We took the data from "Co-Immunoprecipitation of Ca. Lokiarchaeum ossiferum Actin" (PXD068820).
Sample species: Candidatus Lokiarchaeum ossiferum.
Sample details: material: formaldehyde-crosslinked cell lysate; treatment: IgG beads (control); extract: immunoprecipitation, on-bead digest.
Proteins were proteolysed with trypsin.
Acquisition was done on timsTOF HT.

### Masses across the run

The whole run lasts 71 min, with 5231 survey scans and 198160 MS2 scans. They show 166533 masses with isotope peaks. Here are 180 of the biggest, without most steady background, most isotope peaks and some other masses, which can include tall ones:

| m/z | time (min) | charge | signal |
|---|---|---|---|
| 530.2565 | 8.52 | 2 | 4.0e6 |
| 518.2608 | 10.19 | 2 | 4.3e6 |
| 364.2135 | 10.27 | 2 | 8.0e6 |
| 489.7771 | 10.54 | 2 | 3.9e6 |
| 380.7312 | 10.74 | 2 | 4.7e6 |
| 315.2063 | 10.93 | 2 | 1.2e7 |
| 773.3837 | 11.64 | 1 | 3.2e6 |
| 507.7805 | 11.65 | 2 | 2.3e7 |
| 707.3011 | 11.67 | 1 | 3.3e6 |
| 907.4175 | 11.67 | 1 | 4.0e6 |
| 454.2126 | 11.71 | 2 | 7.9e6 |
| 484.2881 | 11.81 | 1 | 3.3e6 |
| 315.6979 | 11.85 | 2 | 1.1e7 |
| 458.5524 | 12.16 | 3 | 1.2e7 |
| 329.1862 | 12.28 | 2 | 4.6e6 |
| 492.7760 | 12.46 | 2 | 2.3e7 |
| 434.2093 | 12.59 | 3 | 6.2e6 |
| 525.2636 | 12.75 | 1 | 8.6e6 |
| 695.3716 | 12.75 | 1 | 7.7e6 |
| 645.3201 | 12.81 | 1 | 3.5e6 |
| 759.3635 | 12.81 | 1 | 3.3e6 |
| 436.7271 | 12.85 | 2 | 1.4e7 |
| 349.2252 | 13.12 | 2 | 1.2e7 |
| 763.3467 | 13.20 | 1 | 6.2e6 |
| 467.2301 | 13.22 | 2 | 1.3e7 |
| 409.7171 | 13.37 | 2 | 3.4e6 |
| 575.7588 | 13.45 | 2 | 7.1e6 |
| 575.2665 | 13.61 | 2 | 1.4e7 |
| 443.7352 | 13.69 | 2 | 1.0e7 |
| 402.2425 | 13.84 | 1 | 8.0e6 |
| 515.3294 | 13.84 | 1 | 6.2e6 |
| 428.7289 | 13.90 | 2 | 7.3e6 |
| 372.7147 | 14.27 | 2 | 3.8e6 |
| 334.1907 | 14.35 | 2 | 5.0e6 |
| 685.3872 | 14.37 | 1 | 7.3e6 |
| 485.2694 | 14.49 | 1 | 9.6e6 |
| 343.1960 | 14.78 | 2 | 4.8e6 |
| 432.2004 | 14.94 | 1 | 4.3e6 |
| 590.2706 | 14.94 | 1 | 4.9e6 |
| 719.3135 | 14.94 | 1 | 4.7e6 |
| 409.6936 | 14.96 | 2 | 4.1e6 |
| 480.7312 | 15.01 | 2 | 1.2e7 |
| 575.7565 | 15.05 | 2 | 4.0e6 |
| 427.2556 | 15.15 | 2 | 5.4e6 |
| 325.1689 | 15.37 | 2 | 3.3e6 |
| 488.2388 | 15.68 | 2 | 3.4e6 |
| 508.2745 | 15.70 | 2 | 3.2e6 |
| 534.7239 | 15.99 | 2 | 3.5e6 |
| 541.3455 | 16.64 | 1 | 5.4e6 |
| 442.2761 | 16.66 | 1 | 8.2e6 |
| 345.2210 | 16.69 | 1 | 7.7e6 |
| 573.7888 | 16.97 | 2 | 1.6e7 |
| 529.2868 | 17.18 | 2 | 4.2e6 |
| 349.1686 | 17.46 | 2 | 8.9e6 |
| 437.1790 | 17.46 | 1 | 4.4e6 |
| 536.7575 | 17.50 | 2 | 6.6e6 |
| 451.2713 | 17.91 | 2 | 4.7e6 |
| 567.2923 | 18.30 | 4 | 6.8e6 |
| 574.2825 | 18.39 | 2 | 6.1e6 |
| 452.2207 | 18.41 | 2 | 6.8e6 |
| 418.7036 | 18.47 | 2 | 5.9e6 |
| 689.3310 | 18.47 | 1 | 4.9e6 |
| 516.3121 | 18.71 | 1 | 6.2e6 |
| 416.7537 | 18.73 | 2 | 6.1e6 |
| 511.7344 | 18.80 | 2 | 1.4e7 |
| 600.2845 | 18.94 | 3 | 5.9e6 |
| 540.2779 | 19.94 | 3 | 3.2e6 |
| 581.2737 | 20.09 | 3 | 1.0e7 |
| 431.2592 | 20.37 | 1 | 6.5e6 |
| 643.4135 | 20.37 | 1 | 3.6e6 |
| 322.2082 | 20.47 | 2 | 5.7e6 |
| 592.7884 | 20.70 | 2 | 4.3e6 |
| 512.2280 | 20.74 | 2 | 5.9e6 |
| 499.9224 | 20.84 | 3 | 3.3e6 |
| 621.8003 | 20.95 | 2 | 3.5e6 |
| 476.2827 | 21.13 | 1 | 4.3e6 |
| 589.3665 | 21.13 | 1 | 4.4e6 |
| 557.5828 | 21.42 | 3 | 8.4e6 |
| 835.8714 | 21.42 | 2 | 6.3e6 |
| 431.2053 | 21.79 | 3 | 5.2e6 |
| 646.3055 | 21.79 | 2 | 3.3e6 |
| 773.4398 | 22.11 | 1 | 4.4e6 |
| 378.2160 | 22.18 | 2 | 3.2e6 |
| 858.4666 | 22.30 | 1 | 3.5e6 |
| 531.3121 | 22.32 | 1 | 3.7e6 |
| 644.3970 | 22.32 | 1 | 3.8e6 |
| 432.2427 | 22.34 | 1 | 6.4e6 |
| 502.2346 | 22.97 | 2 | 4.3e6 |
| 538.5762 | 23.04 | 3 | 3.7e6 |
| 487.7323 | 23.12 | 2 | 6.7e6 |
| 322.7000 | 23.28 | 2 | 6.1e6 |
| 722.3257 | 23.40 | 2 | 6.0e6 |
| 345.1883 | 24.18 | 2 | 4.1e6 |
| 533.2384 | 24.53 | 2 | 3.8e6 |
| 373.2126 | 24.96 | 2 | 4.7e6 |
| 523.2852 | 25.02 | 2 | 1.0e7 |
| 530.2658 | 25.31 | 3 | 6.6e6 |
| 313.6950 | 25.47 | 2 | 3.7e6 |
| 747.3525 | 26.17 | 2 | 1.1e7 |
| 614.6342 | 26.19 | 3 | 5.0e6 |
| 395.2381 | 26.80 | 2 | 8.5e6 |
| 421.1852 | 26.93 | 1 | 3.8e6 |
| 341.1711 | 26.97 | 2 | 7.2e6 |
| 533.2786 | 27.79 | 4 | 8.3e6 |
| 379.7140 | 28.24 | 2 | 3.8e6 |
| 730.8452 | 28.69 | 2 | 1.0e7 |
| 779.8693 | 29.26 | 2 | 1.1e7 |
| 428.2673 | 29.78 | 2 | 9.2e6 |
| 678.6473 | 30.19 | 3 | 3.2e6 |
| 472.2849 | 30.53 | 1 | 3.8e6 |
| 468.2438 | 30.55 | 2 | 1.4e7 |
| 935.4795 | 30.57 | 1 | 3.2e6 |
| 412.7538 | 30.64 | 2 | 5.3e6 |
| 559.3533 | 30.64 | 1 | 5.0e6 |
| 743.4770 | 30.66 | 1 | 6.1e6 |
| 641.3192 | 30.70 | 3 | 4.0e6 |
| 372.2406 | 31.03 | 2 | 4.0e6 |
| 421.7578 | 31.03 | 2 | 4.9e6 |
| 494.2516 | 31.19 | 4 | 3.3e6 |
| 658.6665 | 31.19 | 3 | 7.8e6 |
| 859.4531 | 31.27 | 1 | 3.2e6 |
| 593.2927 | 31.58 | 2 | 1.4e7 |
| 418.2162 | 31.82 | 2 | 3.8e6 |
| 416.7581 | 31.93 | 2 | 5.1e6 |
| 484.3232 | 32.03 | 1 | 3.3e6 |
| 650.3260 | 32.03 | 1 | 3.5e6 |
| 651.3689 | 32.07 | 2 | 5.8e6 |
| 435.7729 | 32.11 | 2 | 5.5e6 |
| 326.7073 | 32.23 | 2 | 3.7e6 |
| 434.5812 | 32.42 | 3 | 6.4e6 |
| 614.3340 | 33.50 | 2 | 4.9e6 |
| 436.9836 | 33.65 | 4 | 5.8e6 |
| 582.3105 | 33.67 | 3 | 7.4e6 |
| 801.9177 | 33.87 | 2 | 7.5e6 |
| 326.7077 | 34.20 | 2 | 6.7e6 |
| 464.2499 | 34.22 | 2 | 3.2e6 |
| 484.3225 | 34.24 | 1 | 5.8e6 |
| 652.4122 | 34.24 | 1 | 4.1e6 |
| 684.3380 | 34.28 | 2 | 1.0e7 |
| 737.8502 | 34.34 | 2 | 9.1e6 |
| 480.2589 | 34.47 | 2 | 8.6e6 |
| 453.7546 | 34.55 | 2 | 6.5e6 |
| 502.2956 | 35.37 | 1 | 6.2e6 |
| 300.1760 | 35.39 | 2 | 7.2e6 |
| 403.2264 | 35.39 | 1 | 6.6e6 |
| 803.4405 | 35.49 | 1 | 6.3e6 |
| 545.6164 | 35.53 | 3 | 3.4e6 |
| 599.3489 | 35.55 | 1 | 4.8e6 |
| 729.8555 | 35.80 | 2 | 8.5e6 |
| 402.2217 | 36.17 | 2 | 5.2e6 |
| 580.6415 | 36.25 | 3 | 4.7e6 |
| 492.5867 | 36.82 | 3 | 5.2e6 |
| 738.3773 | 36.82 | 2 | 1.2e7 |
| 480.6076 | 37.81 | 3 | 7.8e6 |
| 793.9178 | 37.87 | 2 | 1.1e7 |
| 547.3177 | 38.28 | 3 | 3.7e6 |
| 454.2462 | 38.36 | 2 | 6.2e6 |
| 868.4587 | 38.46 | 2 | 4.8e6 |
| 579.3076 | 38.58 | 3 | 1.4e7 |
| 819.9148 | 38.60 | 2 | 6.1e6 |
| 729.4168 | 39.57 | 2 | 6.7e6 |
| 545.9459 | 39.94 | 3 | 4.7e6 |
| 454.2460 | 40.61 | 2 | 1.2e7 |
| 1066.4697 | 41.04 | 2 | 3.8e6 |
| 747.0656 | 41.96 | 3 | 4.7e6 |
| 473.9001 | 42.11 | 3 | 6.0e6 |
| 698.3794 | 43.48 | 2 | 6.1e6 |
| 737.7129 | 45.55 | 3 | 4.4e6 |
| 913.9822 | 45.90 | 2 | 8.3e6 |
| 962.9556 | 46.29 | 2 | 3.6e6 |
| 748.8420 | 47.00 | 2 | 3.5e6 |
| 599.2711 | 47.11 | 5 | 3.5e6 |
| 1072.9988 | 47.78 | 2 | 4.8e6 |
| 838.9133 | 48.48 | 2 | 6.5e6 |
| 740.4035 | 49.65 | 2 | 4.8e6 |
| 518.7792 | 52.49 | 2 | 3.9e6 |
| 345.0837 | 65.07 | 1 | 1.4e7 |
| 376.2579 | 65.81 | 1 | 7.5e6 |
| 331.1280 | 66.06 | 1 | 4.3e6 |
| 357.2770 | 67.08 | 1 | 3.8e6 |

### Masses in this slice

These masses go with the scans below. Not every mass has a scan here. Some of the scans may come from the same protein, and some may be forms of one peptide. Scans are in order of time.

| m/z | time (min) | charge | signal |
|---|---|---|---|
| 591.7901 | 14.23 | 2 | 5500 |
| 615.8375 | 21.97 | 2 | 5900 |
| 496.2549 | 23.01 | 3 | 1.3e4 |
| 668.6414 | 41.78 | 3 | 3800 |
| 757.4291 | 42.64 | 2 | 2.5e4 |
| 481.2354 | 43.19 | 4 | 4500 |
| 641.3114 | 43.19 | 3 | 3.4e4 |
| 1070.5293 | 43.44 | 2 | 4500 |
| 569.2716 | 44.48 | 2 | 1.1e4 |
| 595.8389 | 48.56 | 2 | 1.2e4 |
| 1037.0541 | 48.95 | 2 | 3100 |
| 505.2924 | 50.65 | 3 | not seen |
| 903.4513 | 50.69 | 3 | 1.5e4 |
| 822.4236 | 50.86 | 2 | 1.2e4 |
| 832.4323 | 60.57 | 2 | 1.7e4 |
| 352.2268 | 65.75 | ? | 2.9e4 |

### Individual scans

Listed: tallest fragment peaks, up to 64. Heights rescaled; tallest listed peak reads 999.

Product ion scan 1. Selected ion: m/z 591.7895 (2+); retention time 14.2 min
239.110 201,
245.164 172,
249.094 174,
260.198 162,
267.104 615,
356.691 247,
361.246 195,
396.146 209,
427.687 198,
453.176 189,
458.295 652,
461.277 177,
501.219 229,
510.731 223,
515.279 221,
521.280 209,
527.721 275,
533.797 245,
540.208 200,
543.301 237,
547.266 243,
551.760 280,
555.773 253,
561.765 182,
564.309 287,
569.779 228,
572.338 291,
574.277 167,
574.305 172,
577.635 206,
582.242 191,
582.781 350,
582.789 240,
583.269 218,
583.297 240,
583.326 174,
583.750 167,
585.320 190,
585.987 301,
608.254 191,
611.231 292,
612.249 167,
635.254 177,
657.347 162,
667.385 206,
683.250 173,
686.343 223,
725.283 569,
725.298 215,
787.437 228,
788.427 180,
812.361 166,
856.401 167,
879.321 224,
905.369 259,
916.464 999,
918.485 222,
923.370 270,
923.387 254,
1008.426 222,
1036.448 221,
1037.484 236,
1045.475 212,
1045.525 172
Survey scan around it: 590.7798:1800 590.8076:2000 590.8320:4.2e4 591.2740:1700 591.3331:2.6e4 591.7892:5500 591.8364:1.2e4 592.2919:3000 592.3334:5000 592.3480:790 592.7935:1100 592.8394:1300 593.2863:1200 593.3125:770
Peaks accounted for: y2 +LK = 260.198, y3 +T = 361.246, y4 +P = 458.295, y5 +N = 572.338, y8 +GSA = 787.437, y9 +E = 916.464, y10 +E = 1045.525, b2 +HE = 267.104, b3 +E = 396.146, b4 +G = 453.176, b5 +S = 540.208, b6 +A = 611.231, b7 +N = 725.283, b9 +PT = 923.387, b2-H2O = 249.094, b9-H2O = 905.369, a2 = 239.110, precursor-H2O²⁺ = 582.789, precursor-NH3²⁺ = 583.269
Best match: HEEGSANPTLK
Probability correct: 0.99
Competing matches: nothing close
From: Cysteine--tRNA ligase (cysS, A0ABY6HU30)

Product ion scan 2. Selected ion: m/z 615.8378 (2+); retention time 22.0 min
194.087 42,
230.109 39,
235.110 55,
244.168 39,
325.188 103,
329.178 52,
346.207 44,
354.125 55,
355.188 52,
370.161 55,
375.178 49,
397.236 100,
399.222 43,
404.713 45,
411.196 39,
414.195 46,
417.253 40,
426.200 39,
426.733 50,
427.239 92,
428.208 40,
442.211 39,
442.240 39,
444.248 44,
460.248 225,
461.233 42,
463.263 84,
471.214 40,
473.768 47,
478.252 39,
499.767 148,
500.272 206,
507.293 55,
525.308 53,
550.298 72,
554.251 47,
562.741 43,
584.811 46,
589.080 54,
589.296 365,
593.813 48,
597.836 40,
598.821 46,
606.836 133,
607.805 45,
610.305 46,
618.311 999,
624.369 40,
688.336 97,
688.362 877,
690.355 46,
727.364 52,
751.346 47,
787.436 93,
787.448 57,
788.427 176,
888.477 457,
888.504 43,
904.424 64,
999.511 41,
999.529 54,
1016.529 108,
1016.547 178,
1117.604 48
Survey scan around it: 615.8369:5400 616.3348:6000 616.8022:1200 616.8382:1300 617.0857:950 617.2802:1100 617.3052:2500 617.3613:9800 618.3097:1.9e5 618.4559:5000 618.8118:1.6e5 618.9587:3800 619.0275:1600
Peaks accounted for: y3 +QAK = 346.207, y4 +N = 460.248, y5 +E = 589.296, y6 +V = 688.362, y7 +V = 787.436, y8 +T = 888.477, y9 +Q = 1016.529, y10 +T = 1117.604, b4 = 444.248, y3-NH3 = 329.178, y4-H2O = 442.240, y9-NH3 = 999.511, y9-H2O²⁺ = 499.767, y10-H2O²⁺ = 550.298, b3-H2O = 325.188, b5-H2O = 525.308, b6-H2O = 624.369, precursor-H2O²⁺ = 606.836
Best match: LTQTVVENQAK
Probability correct: 0.99
Competing matches: nothing close
From: Gelsolin-like domain-containing protein (NEF87_003151, A0ABY6HTX3)

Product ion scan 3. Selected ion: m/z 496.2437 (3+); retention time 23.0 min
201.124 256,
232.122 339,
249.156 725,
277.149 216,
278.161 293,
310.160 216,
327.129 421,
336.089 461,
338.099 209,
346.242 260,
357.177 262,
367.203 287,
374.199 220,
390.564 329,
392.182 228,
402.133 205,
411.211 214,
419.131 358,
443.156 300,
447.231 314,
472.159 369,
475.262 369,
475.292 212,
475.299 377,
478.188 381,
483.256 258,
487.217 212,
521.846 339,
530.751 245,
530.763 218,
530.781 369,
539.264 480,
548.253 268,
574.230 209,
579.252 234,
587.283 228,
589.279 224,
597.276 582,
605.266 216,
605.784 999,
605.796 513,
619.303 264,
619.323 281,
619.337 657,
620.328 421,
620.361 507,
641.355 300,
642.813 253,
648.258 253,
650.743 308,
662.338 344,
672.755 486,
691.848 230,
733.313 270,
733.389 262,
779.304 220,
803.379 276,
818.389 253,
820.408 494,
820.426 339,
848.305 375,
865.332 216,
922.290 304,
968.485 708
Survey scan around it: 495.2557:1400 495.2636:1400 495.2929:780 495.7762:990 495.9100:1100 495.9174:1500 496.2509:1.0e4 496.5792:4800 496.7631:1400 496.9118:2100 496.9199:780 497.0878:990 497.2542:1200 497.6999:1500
Peaks accounted for: y3 +AKK = 346.242, y4 +E = 475.292, y6 +SG = 619.337, y7 +N = 733.389, y7²⁺ = 367.203, y8 +S = 820.408, y11²⁺ +DQF = 605.784, y12²⁺ +I = 662.338, b3 +YID = 392.182, y8-NH3 = 803.379, y10-H2O²⁺ = 539.264, y11-NH3²⁺ = 597.276, a2 = 249.156, int IDQ = 357.177
Best match: YIDQFSNSGEAKK
Probability correct: 0.99
Competing matches: nothing close
From: PAC2 family protein (NEF87_002669, A0ABY6HV02)

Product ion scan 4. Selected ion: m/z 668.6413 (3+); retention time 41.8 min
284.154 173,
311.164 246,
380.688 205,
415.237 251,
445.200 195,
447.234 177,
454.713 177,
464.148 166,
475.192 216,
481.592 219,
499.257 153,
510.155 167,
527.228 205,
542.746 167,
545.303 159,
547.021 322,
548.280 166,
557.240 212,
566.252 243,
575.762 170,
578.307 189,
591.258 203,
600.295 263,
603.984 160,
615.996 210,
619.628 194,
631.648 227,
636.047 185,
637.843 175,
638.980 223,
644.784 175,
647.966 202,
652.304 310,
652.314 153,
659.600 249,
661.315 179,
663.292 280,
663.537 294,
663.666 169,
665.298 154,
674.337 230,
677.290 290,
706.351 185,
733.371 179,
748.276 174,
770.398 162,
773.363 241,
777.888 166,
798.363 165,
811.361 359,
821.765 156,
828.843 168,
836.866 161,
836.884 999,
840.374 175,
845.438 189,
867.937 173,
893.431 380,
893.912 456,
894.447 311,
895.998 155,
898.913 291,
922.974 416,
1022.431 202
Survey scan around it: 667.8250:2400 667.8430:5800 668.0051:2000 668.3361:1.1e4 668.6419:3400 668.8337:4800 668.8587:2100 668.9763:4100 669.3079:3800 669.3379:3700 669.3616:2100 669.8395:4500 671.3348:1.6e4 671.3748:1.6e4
Peaks accounted for: y7 = 893.431, y16²⁺ = 836.884, b9 = 840.374
Best match: SMIGAAGHDDGVC(cam)TWTGIR
Probability correct: 0.60
Competing matches: nothing close
From: M18 family aminopeptidase 1 (NEF87_002467, A0ABY6HTI5), if the peptide is right

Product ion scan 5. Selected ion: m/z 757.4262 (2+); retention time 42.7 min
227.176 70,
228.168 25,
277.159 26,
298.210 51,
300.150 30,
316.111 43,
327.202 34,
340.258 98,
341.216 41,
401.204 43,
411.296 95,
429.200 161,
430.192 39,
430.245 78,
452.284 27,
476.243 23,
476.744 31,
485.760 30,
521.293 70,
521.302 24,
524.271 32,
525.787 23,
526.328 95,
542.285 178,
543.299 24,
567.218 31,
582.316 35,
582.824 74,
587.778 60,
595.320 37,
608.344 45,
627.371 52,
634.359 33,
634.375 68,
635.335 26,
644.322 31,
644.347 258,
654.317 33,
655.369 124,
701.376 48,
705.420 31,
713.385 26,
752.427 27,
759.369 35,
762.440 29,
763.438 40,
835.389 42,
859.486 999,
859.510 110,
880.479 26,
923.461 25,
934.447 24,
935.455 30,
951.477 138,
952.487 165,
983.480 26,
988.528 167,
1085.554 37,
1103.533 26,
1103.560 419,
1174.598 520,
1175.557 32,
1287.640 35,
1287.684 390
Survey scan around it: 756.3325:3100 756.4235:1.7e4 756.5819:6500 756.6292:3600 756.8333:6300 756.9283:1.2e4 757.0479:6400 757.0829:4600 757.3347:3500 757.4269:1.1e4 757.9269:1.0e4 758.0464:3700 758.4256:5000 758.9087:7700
Peaks accounted for: y5 = 521.293, y6 +L = 634.375, y7 +A = 705.420, y8 +G = 762.440, y9 +P = 859.486, y9²⁺ = 430.245, y10 +E = 988.528, y11 +D = 1103.560, y12 +A = 1174.598, y13 +I = 1287.684, y13²⁺ = 644.347, b2 +II = 227.176, b3 +I = 340.258, b4 +A = 411.296, b5 +D = 526.328, b6 +E = 655.369, b7 +P = 752.427, b9 +GA = 880.479, y10-H2O²⁺ = 485.760, y11-H2O = 1085.554, y13-H2O²⁺ = 635.335, a6 = 627.371, int IADE = 429.200
Best match: IIIADEPGALSTVSK
Probability correct: 0.99
Competing matches: nothing close
From: AbrB/MazE/SpoVT family DNA-binding domain-containing protein (NEF87_003652, A0ABY6HX04)

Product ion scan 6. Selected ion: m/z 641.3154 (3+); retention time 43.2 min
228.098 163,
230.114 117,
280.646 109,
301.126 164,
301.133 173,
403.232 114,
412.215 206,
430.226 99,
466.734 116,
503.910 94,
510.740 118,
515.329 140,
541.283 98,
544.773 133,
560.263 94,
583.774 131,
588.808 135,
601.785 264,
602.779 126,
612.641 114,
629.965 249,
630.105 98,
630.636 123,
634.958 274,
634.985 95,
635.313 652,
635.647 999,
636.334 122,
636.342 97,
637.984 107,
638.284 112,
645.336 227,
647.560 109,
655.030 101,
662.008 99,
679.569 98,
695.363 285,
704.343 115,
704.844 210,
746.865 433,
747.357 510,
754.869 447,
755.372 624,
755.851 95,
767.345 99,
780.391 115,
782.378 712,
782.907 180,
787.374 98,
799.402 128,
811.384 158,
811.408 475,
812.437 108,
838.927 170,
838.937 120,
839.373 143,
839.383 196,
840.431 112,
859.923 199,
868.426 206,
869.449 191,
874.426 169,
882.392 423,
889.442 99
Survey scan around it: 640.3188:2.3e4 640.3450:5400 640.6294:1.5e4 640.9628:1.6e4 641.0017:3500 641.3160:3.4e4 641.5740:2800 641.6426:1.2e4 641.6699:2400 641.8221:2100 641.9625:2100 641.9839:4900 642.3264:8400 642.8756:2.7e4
Peaks accounted for: y6 = 780.391, y9²⁺ +EQE = 583.774, y11²⁺ +QL = 704.343, y12²⁺ +T = 754.869, y13²⁺ +I = 811.408, y14²⁺ +N = 868.426, b2 +WN = 301.133, b14²⁺ = 874.426, y8-NH3²⁺ = 510.740, y14-NH3²⁺ = 859.923, precursor-H2O³⁺ = 635.313, precursor-NH3³⁺ = 635.647, y12²⁺ iso1 = 755.372
Best match: WNITQLEQEHSMLHR
Probability correct: 0.95
Competing matches: nothing close
From: Gelsolin-like domain-containing protein (NEF87_003151, A0ABY6HTX3)

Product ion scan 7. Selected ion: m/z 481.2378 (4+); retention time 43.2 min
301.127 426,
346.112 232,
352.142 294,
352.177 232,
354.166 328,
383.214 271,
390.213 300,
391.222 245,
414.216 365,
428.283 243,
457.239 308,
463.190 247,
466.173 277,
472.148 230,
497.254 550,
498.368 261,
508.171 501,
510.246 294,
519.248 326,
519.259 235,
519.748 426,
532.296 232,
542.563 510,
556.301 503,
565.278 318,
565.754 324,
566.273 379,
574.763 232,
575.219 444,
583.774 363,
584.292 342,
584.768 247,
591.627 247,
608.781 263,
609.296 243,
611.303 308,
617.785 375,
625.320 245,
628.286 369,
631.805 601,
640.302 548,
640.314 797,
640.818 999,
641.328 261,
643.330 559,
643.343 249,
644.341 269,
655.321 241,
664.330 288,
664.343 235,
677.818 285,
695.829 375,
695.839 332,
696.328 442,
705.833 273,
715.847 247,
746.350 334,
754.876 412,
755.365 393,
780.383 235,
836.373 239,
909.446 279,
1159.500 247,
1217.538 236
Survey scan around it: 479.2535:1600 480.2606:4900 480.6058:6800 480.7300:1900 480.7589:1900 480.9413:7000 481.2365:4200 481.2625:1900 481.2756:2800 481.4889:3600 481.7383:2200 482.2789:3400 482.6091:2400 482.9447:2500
Same neutral mass as scan 6, in a different charge state and at about the same time. The peaks in common include that scan's b2, y6, y9²⁺ and y12²⁺.
Peaks accounted for: y4 = 556.301, y6 +HS = 780.383, y7 +E = 909.446, y8²⁺ +Q = 519.248, y9²⁺ +E = 583.774, y10²⁺ +L = 640.314, y12²⁺ +TQ = 754.876, b2 +WN = 301.127, b3 +I = 414.216, b5 +TQ = 643.330, b10²⁺ = 640.302, y8-H2O²⁺ = 510.246, y9-H2O²⁺ = 574.763, y11-NH3²⁺ = 695.829, y12-NH3²⁺ = 746.350, b4-H2O = 497.254, b5-H2O = 625.320, b10-NH3²⁺ = 631.805, int NITQ = 457.239, y10²⁺ iso1 = 640.818, y11-NH3²⁺ iso1 = 696.328
Best match: WNITQLEQEHSMLHR
Probability correct: 0.99
Competing matches: nothing close
From: Gelsolin-like domain-containing protein (NEF87_003151, A0ABY6HTX3)

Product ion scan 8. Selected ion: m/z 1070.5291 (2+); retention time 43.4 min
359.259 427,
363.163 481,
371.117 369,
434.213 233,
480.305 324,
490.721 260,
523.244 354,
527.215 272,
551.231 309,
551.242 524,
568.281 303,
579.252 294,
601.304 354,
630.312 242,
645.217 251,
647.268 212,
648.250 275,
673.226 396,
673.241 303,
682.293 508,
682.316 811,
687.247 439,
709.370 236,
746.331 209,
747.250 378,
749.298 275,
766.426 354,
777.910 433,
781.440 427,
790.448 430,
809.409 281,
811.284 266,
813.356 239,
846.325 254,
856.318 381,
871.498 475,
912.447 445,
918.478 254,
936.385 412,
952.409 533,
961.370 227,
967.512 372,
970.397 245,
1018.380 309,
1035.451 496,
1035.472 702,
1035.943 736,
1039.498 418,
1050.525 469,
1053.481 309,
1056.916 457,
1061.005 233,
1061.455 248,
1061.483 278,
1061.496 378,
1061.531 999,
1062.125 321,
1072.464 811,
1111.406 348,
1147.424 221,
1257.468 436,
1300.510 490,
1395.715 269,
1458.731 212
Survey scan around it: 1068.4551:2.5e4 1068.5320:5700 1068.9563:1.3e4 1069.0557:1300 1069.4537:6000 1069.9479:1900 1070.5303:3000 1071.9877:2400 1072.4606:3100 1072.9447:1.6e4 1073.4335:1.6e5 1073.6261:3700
Peaks accounted for: none made
Best match: no peptide assigned

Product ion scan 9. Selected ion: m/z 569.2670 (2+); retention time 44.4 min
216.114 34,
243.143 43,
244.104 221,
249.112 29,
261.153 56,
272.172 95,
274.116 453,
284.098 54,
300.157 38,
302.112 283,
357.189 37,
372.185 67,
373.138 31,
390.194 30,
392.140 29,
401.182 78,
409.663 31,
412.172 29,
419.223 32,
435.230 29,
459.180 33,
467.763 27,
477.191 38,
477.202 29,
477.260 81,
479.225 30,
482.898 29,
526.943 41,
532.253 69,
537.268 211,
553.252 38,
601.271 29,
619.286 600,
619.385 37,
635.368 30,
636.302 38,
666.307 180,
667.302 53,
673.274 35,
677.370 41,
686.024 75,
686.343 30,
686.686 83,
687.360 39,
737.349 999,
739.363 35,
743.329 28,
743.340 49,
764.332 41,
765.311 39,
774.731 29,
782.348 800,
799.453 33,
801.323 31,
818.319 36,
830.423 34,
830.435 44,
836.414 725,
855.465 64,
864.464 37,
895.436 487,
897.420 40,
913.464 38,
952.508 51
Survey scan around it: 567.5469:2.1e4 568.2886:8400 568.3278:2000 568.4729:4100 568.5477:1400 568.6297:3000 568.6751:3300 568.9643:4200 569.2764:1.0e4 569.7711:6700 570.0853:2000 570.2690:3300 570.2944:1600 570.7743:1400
Peaks accounted for: y2 +NK = 261.153, y3 +E = 390.194, y4 +F = 537.268, y5 +E = 666.307, y6 +A = 737.349, y7 +V = 836.414, b2 +DW = 302.112, b3 +V = 401.182, b5 +AE = 601.271, y2-H2O = 243.143, y3-H2O = 372.185, b2-H2O = 284.098, a2 = 274.116, int VAE = 300.157, int WVA = 357.189
Best match: DWVAEFENK
Probability correct: 0.99
Competing matches: nothing close
From: Myo-inositol-1-phosphate synthase GAPDH-like domain-containing protein (NEF87_002820, A0ABY6HSZ8)

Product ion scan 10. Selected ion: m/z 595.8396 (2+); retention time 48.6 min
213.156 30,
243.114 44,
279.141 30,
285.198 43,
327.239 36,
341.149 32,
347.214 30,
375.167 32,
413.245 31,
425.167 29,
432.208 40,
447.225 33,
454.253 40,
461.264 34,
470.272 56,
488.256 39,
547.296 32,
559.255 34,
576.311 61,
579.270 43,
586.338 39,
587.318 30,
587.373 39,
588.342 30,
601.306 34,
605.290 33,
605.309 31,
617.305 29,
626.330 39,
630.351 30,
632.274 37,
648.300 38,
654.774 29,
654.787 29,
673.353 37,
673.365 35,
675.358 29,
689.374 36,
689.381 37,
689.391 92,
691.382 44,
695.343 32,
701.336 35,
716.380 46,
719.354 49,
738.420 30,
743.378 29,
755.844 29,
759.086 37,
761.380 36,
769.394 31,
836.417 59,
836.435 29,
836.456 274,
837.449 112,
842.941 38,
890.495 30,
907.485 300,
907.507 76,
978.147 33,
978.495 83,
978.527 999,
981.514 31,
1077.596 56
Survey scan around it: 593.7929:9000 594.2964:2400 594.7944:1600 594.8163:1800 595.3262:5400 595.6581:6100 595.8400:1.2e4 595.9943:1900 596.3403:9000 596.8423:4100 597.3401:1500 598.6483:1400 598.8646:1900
Peaks accounted for: y4 = 461.264, y6 +DI = 689.381, y7 +F = 836.456, y8 +A = 907.485, y8²⁺ = 454.253, y9 +A = 978.527, y10 +V = 1077.596, b2 +IV = 213.156, precursor-NH3²⁺ = 587.318, int AFDI = 447.225
Best match: IVAAFDINSLK
Probability correct: 0.99
Competing matches: nothing close
From: Myo-inositol-1-phosphate synthase GAPDH-like domain-containing protein (NEF87_002820, A0ABY6HSZ8)

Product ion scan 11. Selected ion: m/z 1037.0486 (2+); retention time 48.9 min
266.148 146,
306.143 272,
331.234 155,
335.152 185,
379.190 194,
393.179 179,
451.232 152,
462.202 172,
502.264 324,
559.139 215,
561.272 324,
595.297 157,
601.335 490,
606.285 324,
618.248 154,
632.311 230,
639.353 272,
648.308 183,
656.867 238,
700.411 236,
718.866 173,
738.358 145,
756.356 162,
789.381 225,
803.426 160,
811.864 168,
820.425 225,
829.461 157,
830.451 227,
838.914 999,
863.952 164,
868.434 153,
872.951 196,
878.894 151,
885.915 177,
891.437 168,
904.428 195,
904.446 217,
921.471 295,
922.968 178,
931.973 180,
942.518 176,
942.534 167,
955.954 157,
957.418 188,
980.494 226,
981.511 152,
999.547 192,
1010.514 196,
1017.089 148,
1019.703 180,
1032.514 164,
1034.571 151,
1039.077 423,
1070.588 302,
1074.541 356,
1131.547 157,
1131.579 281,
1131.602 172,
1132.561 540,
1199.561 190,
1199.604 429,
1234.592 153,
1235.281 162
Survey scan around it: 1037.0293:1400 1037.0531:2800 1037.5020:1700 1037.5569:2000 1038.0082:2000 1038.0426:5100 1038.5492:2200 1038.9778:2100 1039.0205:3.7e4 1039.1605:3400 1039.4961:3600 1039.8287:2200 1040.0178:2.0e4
Peaks accounted for: y3 +IAK = 331.234, y10 = 904.446, y12 +AV = 1074.541, y13 +G = 1131.579, y19²⁺ = 931.973, y20²⁺ +P = 980.494, b4 = 502.264, b5 +V = 601.335, b6 +V = 700.411, b7 +E = 829.461, b8 +L = 942.534, b9 +G = 999.547, b10 +A = 1070.588, y19-H2O²⁺ = 922.968
Best match: IPYQVVELGAVDEGGGGTIAK
Probability correct: 0.99
Competing matches: nothing close
From: M18 family aminopeptidase 1 (NEF87_002467, A0ABY6HTI5)

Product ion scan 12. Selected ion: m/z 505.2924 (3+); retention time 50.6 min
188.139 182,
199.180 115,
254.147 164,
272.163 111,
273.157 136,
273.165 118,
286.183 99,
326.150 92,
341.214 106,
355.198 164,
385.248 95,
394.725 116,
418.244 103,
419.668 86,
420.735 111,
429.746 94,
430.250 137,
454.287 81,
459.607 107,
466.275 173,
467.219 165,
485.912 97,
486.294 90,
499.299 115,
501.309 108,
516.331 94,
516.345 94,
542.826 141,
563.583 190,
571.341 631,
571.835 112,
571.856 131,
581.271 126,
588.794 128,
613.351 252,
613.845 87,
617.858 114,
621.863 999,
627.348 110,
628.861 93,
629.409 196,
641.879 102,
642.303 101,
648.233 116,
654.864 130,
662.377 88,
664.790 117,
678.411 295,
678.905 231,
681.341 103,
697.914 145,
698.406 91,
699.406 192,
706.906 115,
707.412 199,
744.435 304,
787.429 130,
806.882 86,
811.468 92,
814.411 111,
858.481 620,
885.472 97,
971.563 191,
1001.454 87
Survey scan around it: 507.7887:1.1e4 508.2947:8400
Peaks accounted for: y4 = 516.331, y5 +L = 629.409, y6 +D = 744.435, y7 +N = 858.481, y7²⁺ = 429.746, y8 +L = 971.563, y8²⁺ = 486.294, y9²⁺ +L = 542.826, y10²⁺ +G = 571.341, y11²⁺ +T = 621.863, y12²⁺ +L = 678.411, y13²⁺ +G = 706.906, b3 +TGL = 272.163, b9 = 885.472, y2-NH3 = 286.183, y7-H2O²⁺ = 420.735, y11-NH3²⁺ = 613.351, y13-H2O²⁺ = 697.914, y13-NH3²⁺ = 698.406, b3-H2O = 254.147, b4-H2O = 355.198, precursor-H2O³⁺ = 499.299, int LTGL = 385.248
Best match: TGLTGLLNDLNVRK
Probability correct: 0.99
Competing matches: nothing close
From: nicotinamidase (NEF87_004546, A0ABY6HY33)

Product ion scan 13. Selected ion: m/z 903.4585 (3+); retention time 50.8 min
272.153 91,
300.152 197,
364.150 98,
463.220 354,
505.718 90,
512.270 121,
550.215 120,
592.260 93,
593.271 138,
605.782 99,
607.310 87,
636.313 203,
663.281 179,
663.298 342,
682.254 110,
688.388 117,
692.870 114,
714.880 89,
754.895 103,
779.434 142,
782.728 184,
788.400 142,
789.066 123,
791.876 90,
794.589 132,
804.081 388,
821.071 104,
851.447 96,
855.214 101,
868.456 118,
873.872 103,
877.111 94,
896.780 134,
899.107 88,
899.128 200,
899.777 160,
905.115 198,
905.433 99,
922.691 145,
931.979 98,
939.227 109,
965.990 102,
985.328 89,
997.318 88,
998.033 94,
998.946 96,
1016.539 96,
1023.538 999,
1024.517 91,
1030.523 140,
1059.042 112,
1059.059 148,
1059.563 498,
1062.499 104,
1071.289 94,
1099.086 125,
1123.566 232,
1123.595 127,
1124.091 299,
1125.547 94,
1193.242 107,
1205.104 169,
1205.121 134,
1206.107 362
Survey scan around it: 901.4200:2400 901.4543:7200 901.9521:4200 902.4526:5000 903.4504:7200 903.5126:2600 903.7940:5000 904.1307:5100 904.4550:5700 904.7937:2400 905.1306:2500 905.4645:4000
Peaks accounted for: y14²⁺ = 754.895, y16²⁺ +VQ = 868.456, y19²⁺ +PNV = 1023.538, y20²⁺ +A = 1059.059, y21²⁺ +E = 1123.566, y22²⁺ +Y = 1205.104, b3 +DAI = 300.152, b4 +Y = 463.220, b5 +E = 592.260, b6 +A = 663.298, b17²⁺ = 931.979, y18-H2O²⁺ = 965.990, int YEA = 364.150
Best match: DAIYEAPNVVQPIVSHEDMPVTGVK
Probability correct: 0.90
Competing matches: nothing close
From: Myo-inositol-1-phosphate synthase GAPDH-like domain-containing protein (NEF87_002820, A0ABY6HSZ8)

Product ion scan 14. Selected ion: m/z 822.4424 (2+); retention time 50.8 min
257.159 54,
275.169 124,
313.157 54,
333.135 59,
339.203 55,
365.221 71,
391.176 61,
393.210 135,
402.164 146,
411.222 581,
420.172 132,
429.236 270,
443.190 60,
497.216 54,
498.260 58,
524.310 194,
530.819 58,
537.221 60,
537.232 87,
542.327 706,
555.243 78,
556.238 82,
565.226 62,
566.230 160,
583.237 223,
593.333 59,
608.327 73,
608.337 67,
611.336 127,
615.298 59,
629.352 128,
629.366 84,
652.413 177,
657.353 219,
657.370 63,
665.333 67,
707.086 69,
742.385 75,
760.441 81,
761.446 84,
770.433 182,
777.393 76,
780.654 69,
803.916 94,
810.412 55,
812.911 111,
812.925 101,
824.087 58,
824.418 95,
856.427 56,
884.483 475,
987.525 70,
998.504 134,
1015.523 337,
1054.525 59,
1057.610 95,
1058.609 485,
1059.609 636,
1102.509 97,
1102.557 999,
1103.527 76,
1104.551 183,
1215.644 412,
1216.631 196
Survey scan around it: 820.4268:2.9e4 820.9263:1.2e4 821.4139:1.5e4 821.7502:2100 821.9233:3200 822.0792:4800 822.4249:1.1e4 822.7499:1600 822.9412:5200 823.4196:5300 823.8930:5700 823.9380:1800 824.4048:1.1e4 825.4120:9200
Peaks accounted for: y2 +QK = 275.169, y6 = 657.353, y7 +L = 770.433, y8 +N = 884.483, y9 +M = 1015.523, y11 +IS = 1215.644, y11²⁺ = 608.327, b4 = 429.236, b5 +I = 542.327, b6 +S = 629.352, b9 +MNL = 987.525, b10 +D = 1102.557, y2-H2O = 257.159, y9-NH3 = 998.504, b4-H2O = 411.222, b5-H2O = 524.310, b6-H2O = 611.336, b7-H2O = 742.385, b8-H2O = 856.427
Best match: EISVISMNLDPAVQK
Probability correct: 0.99
Competing matches: nothing close
From: GPN-loop GTPase (NEF87_001887, A0ABY6HQ24)

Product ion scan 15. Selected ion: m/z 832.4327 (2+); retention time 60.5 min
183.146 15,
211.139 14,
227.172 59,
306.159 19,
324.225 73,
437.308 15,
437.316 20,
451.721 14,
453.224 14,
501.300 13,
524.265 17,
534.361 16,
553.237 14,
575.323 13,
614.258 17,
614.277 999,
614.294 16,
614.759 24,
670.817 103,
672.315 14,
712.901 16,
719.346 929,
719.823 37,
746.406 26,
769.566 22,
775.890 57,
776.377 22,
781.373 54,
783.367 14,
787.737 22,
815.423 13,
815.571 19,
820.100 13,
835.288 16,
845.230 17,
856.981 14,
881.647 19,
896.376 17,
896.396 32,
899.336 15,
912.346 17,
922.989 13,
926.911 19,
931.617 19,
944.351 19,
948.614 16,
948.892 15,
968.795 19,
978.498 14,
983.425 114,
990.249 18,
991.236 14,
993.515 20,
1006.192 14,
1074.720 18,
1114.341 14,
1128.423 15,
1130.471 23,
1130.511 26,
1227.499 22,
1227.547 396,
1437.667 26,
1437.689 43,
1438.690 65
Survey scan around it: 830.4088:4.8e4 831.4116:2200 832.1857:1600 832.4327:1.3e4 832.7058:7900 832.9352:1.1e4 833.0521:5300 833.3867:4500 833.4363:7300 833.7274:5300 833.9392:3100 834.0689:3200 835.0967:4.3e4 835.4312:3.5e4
Peaks accounted for: y2 +MR = 306.159, y3 +F = 453.224, y4 +A = 524.265, y6 +EQ = 781.373, y7 +D = 896.396, y8 +S = 983.425, y9 +F = 1130.511, y10 +P = 1227.547, y10²⁺ = 614.277, y11²⁺ +L = 670.817, y12 +P = 1437.689, y12²⁺ = 719.346, y13²⁺ +I = 775.890, b2 +II = 227.172, b3 +P = 324.225, b4 +L = 437.316, b5 +P = 534.361, y12 iso1 = 1438.690
Best match: IIPLPFSDEQAFMR
Probability correct: 0.99
Competing matches: nothing close
From: AbrB/MazE/SpoVT family DNA-binding domain-containing protein (NEF87_003652, A0ABY6HX04)

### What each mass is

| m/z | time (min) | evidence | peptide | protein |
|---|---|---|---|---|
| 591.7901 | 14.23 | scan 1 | HEEGSANPTLK | cysS |
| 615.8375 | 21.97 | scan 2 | LTQTVVENQAK | Gelsolin-like domain-containing protein (A0ABY6HTX3) |
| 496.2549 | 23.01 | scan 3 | YIDQFSNSGEAKK | PAC2 family protein (A0ABY6HV02) |
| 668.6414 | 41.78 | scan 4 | SMIGAAGHDDGVC(cam)TWTGIR (uncertain) | M18 family aminopeptidase 1 (A0ABY6HTI5), if the peptide is right |
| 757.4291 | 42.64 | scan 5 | IIIADEPGALSTVSK | AbrB/MazE/SpoVT family DNA-binding domain-containing protein (A0ABY6HX04) |
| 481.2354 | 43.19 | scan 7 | WNITQLEQEHSMLHR | Gelsolin-like domain-containing protein (A0ABY6HTX3) |
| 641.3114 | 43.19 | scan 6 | WNITQLEQEHSMLHR | Gelsolin-like domain-containing protein (A0ABY6HTX3) |
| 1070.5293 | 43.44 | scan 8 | not assigned | - |
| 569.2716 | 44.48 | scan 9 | DWVAEFENK | Myo-inositol-1-phosphate synthase GAPDH-like domain-containing protein (A0ABY6HSZ8) |
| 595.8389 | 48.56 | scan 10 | IVAAFDINSLK | Myo-inositol-1-phosphate synthase GAPDH-like domain-containing protein (A0ABY6HSZ8) |
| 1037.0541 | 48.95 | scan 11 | IPYQVVELGAVDEGGGGTIAK | M18 family aminopeptidase 1 (A0ABY6HTI5) |
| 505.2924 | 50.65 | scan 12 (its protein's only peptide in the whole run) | TGLTGLLNDLNVRK | nicotinamidase (A0ABY6HY33) (rests on one peptide) |
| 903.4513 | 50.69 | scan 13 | DAIYEAPNVVQPIVSHEDMPVTGVK | Myo-inositol-1-phosphate synthase GAPDH-like domain-containing protein (A0ABY6HSZ8) |
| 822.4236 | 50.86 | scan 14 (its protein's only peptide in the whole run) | EISVISMNLDPAVQK | GPN-loop GTPase (A0ABY6HQ24) (rests on one peptide) |
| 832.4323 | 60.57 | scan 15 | IIPLPFSDEQAFMR | AbrB/MazE/SpoVT family DNA-binding domain-containing protein (A0ABY6HX04) |
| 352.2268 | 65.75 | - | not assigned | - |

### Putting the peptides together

- Scans 2, 6 and 7: 2 peptides of Gelsolin-like domain-containing protein (NEF87_003151, A0ABY6HTX3). These scans cover residues 460-470 and 783-797 of its 847 residues.
- Scans 5 and 15: 2 peptides of AbrB/MazE/SpoVT family DNA-binding domain-containing protein (NEF87_003652, A0ABY6HX04). These scans cover residues 46-59 and 62-76 of its 139 residues.
- Scans 9, 10 and 13: 3 peptides of Myo-inositol-1-phosphate synthase GAPDH-like domain-containing protein (NEF87_002820, A0ABY6HSZ8). These scans cover residues 82-92, 99-123 and 210-218 of its 398 residues.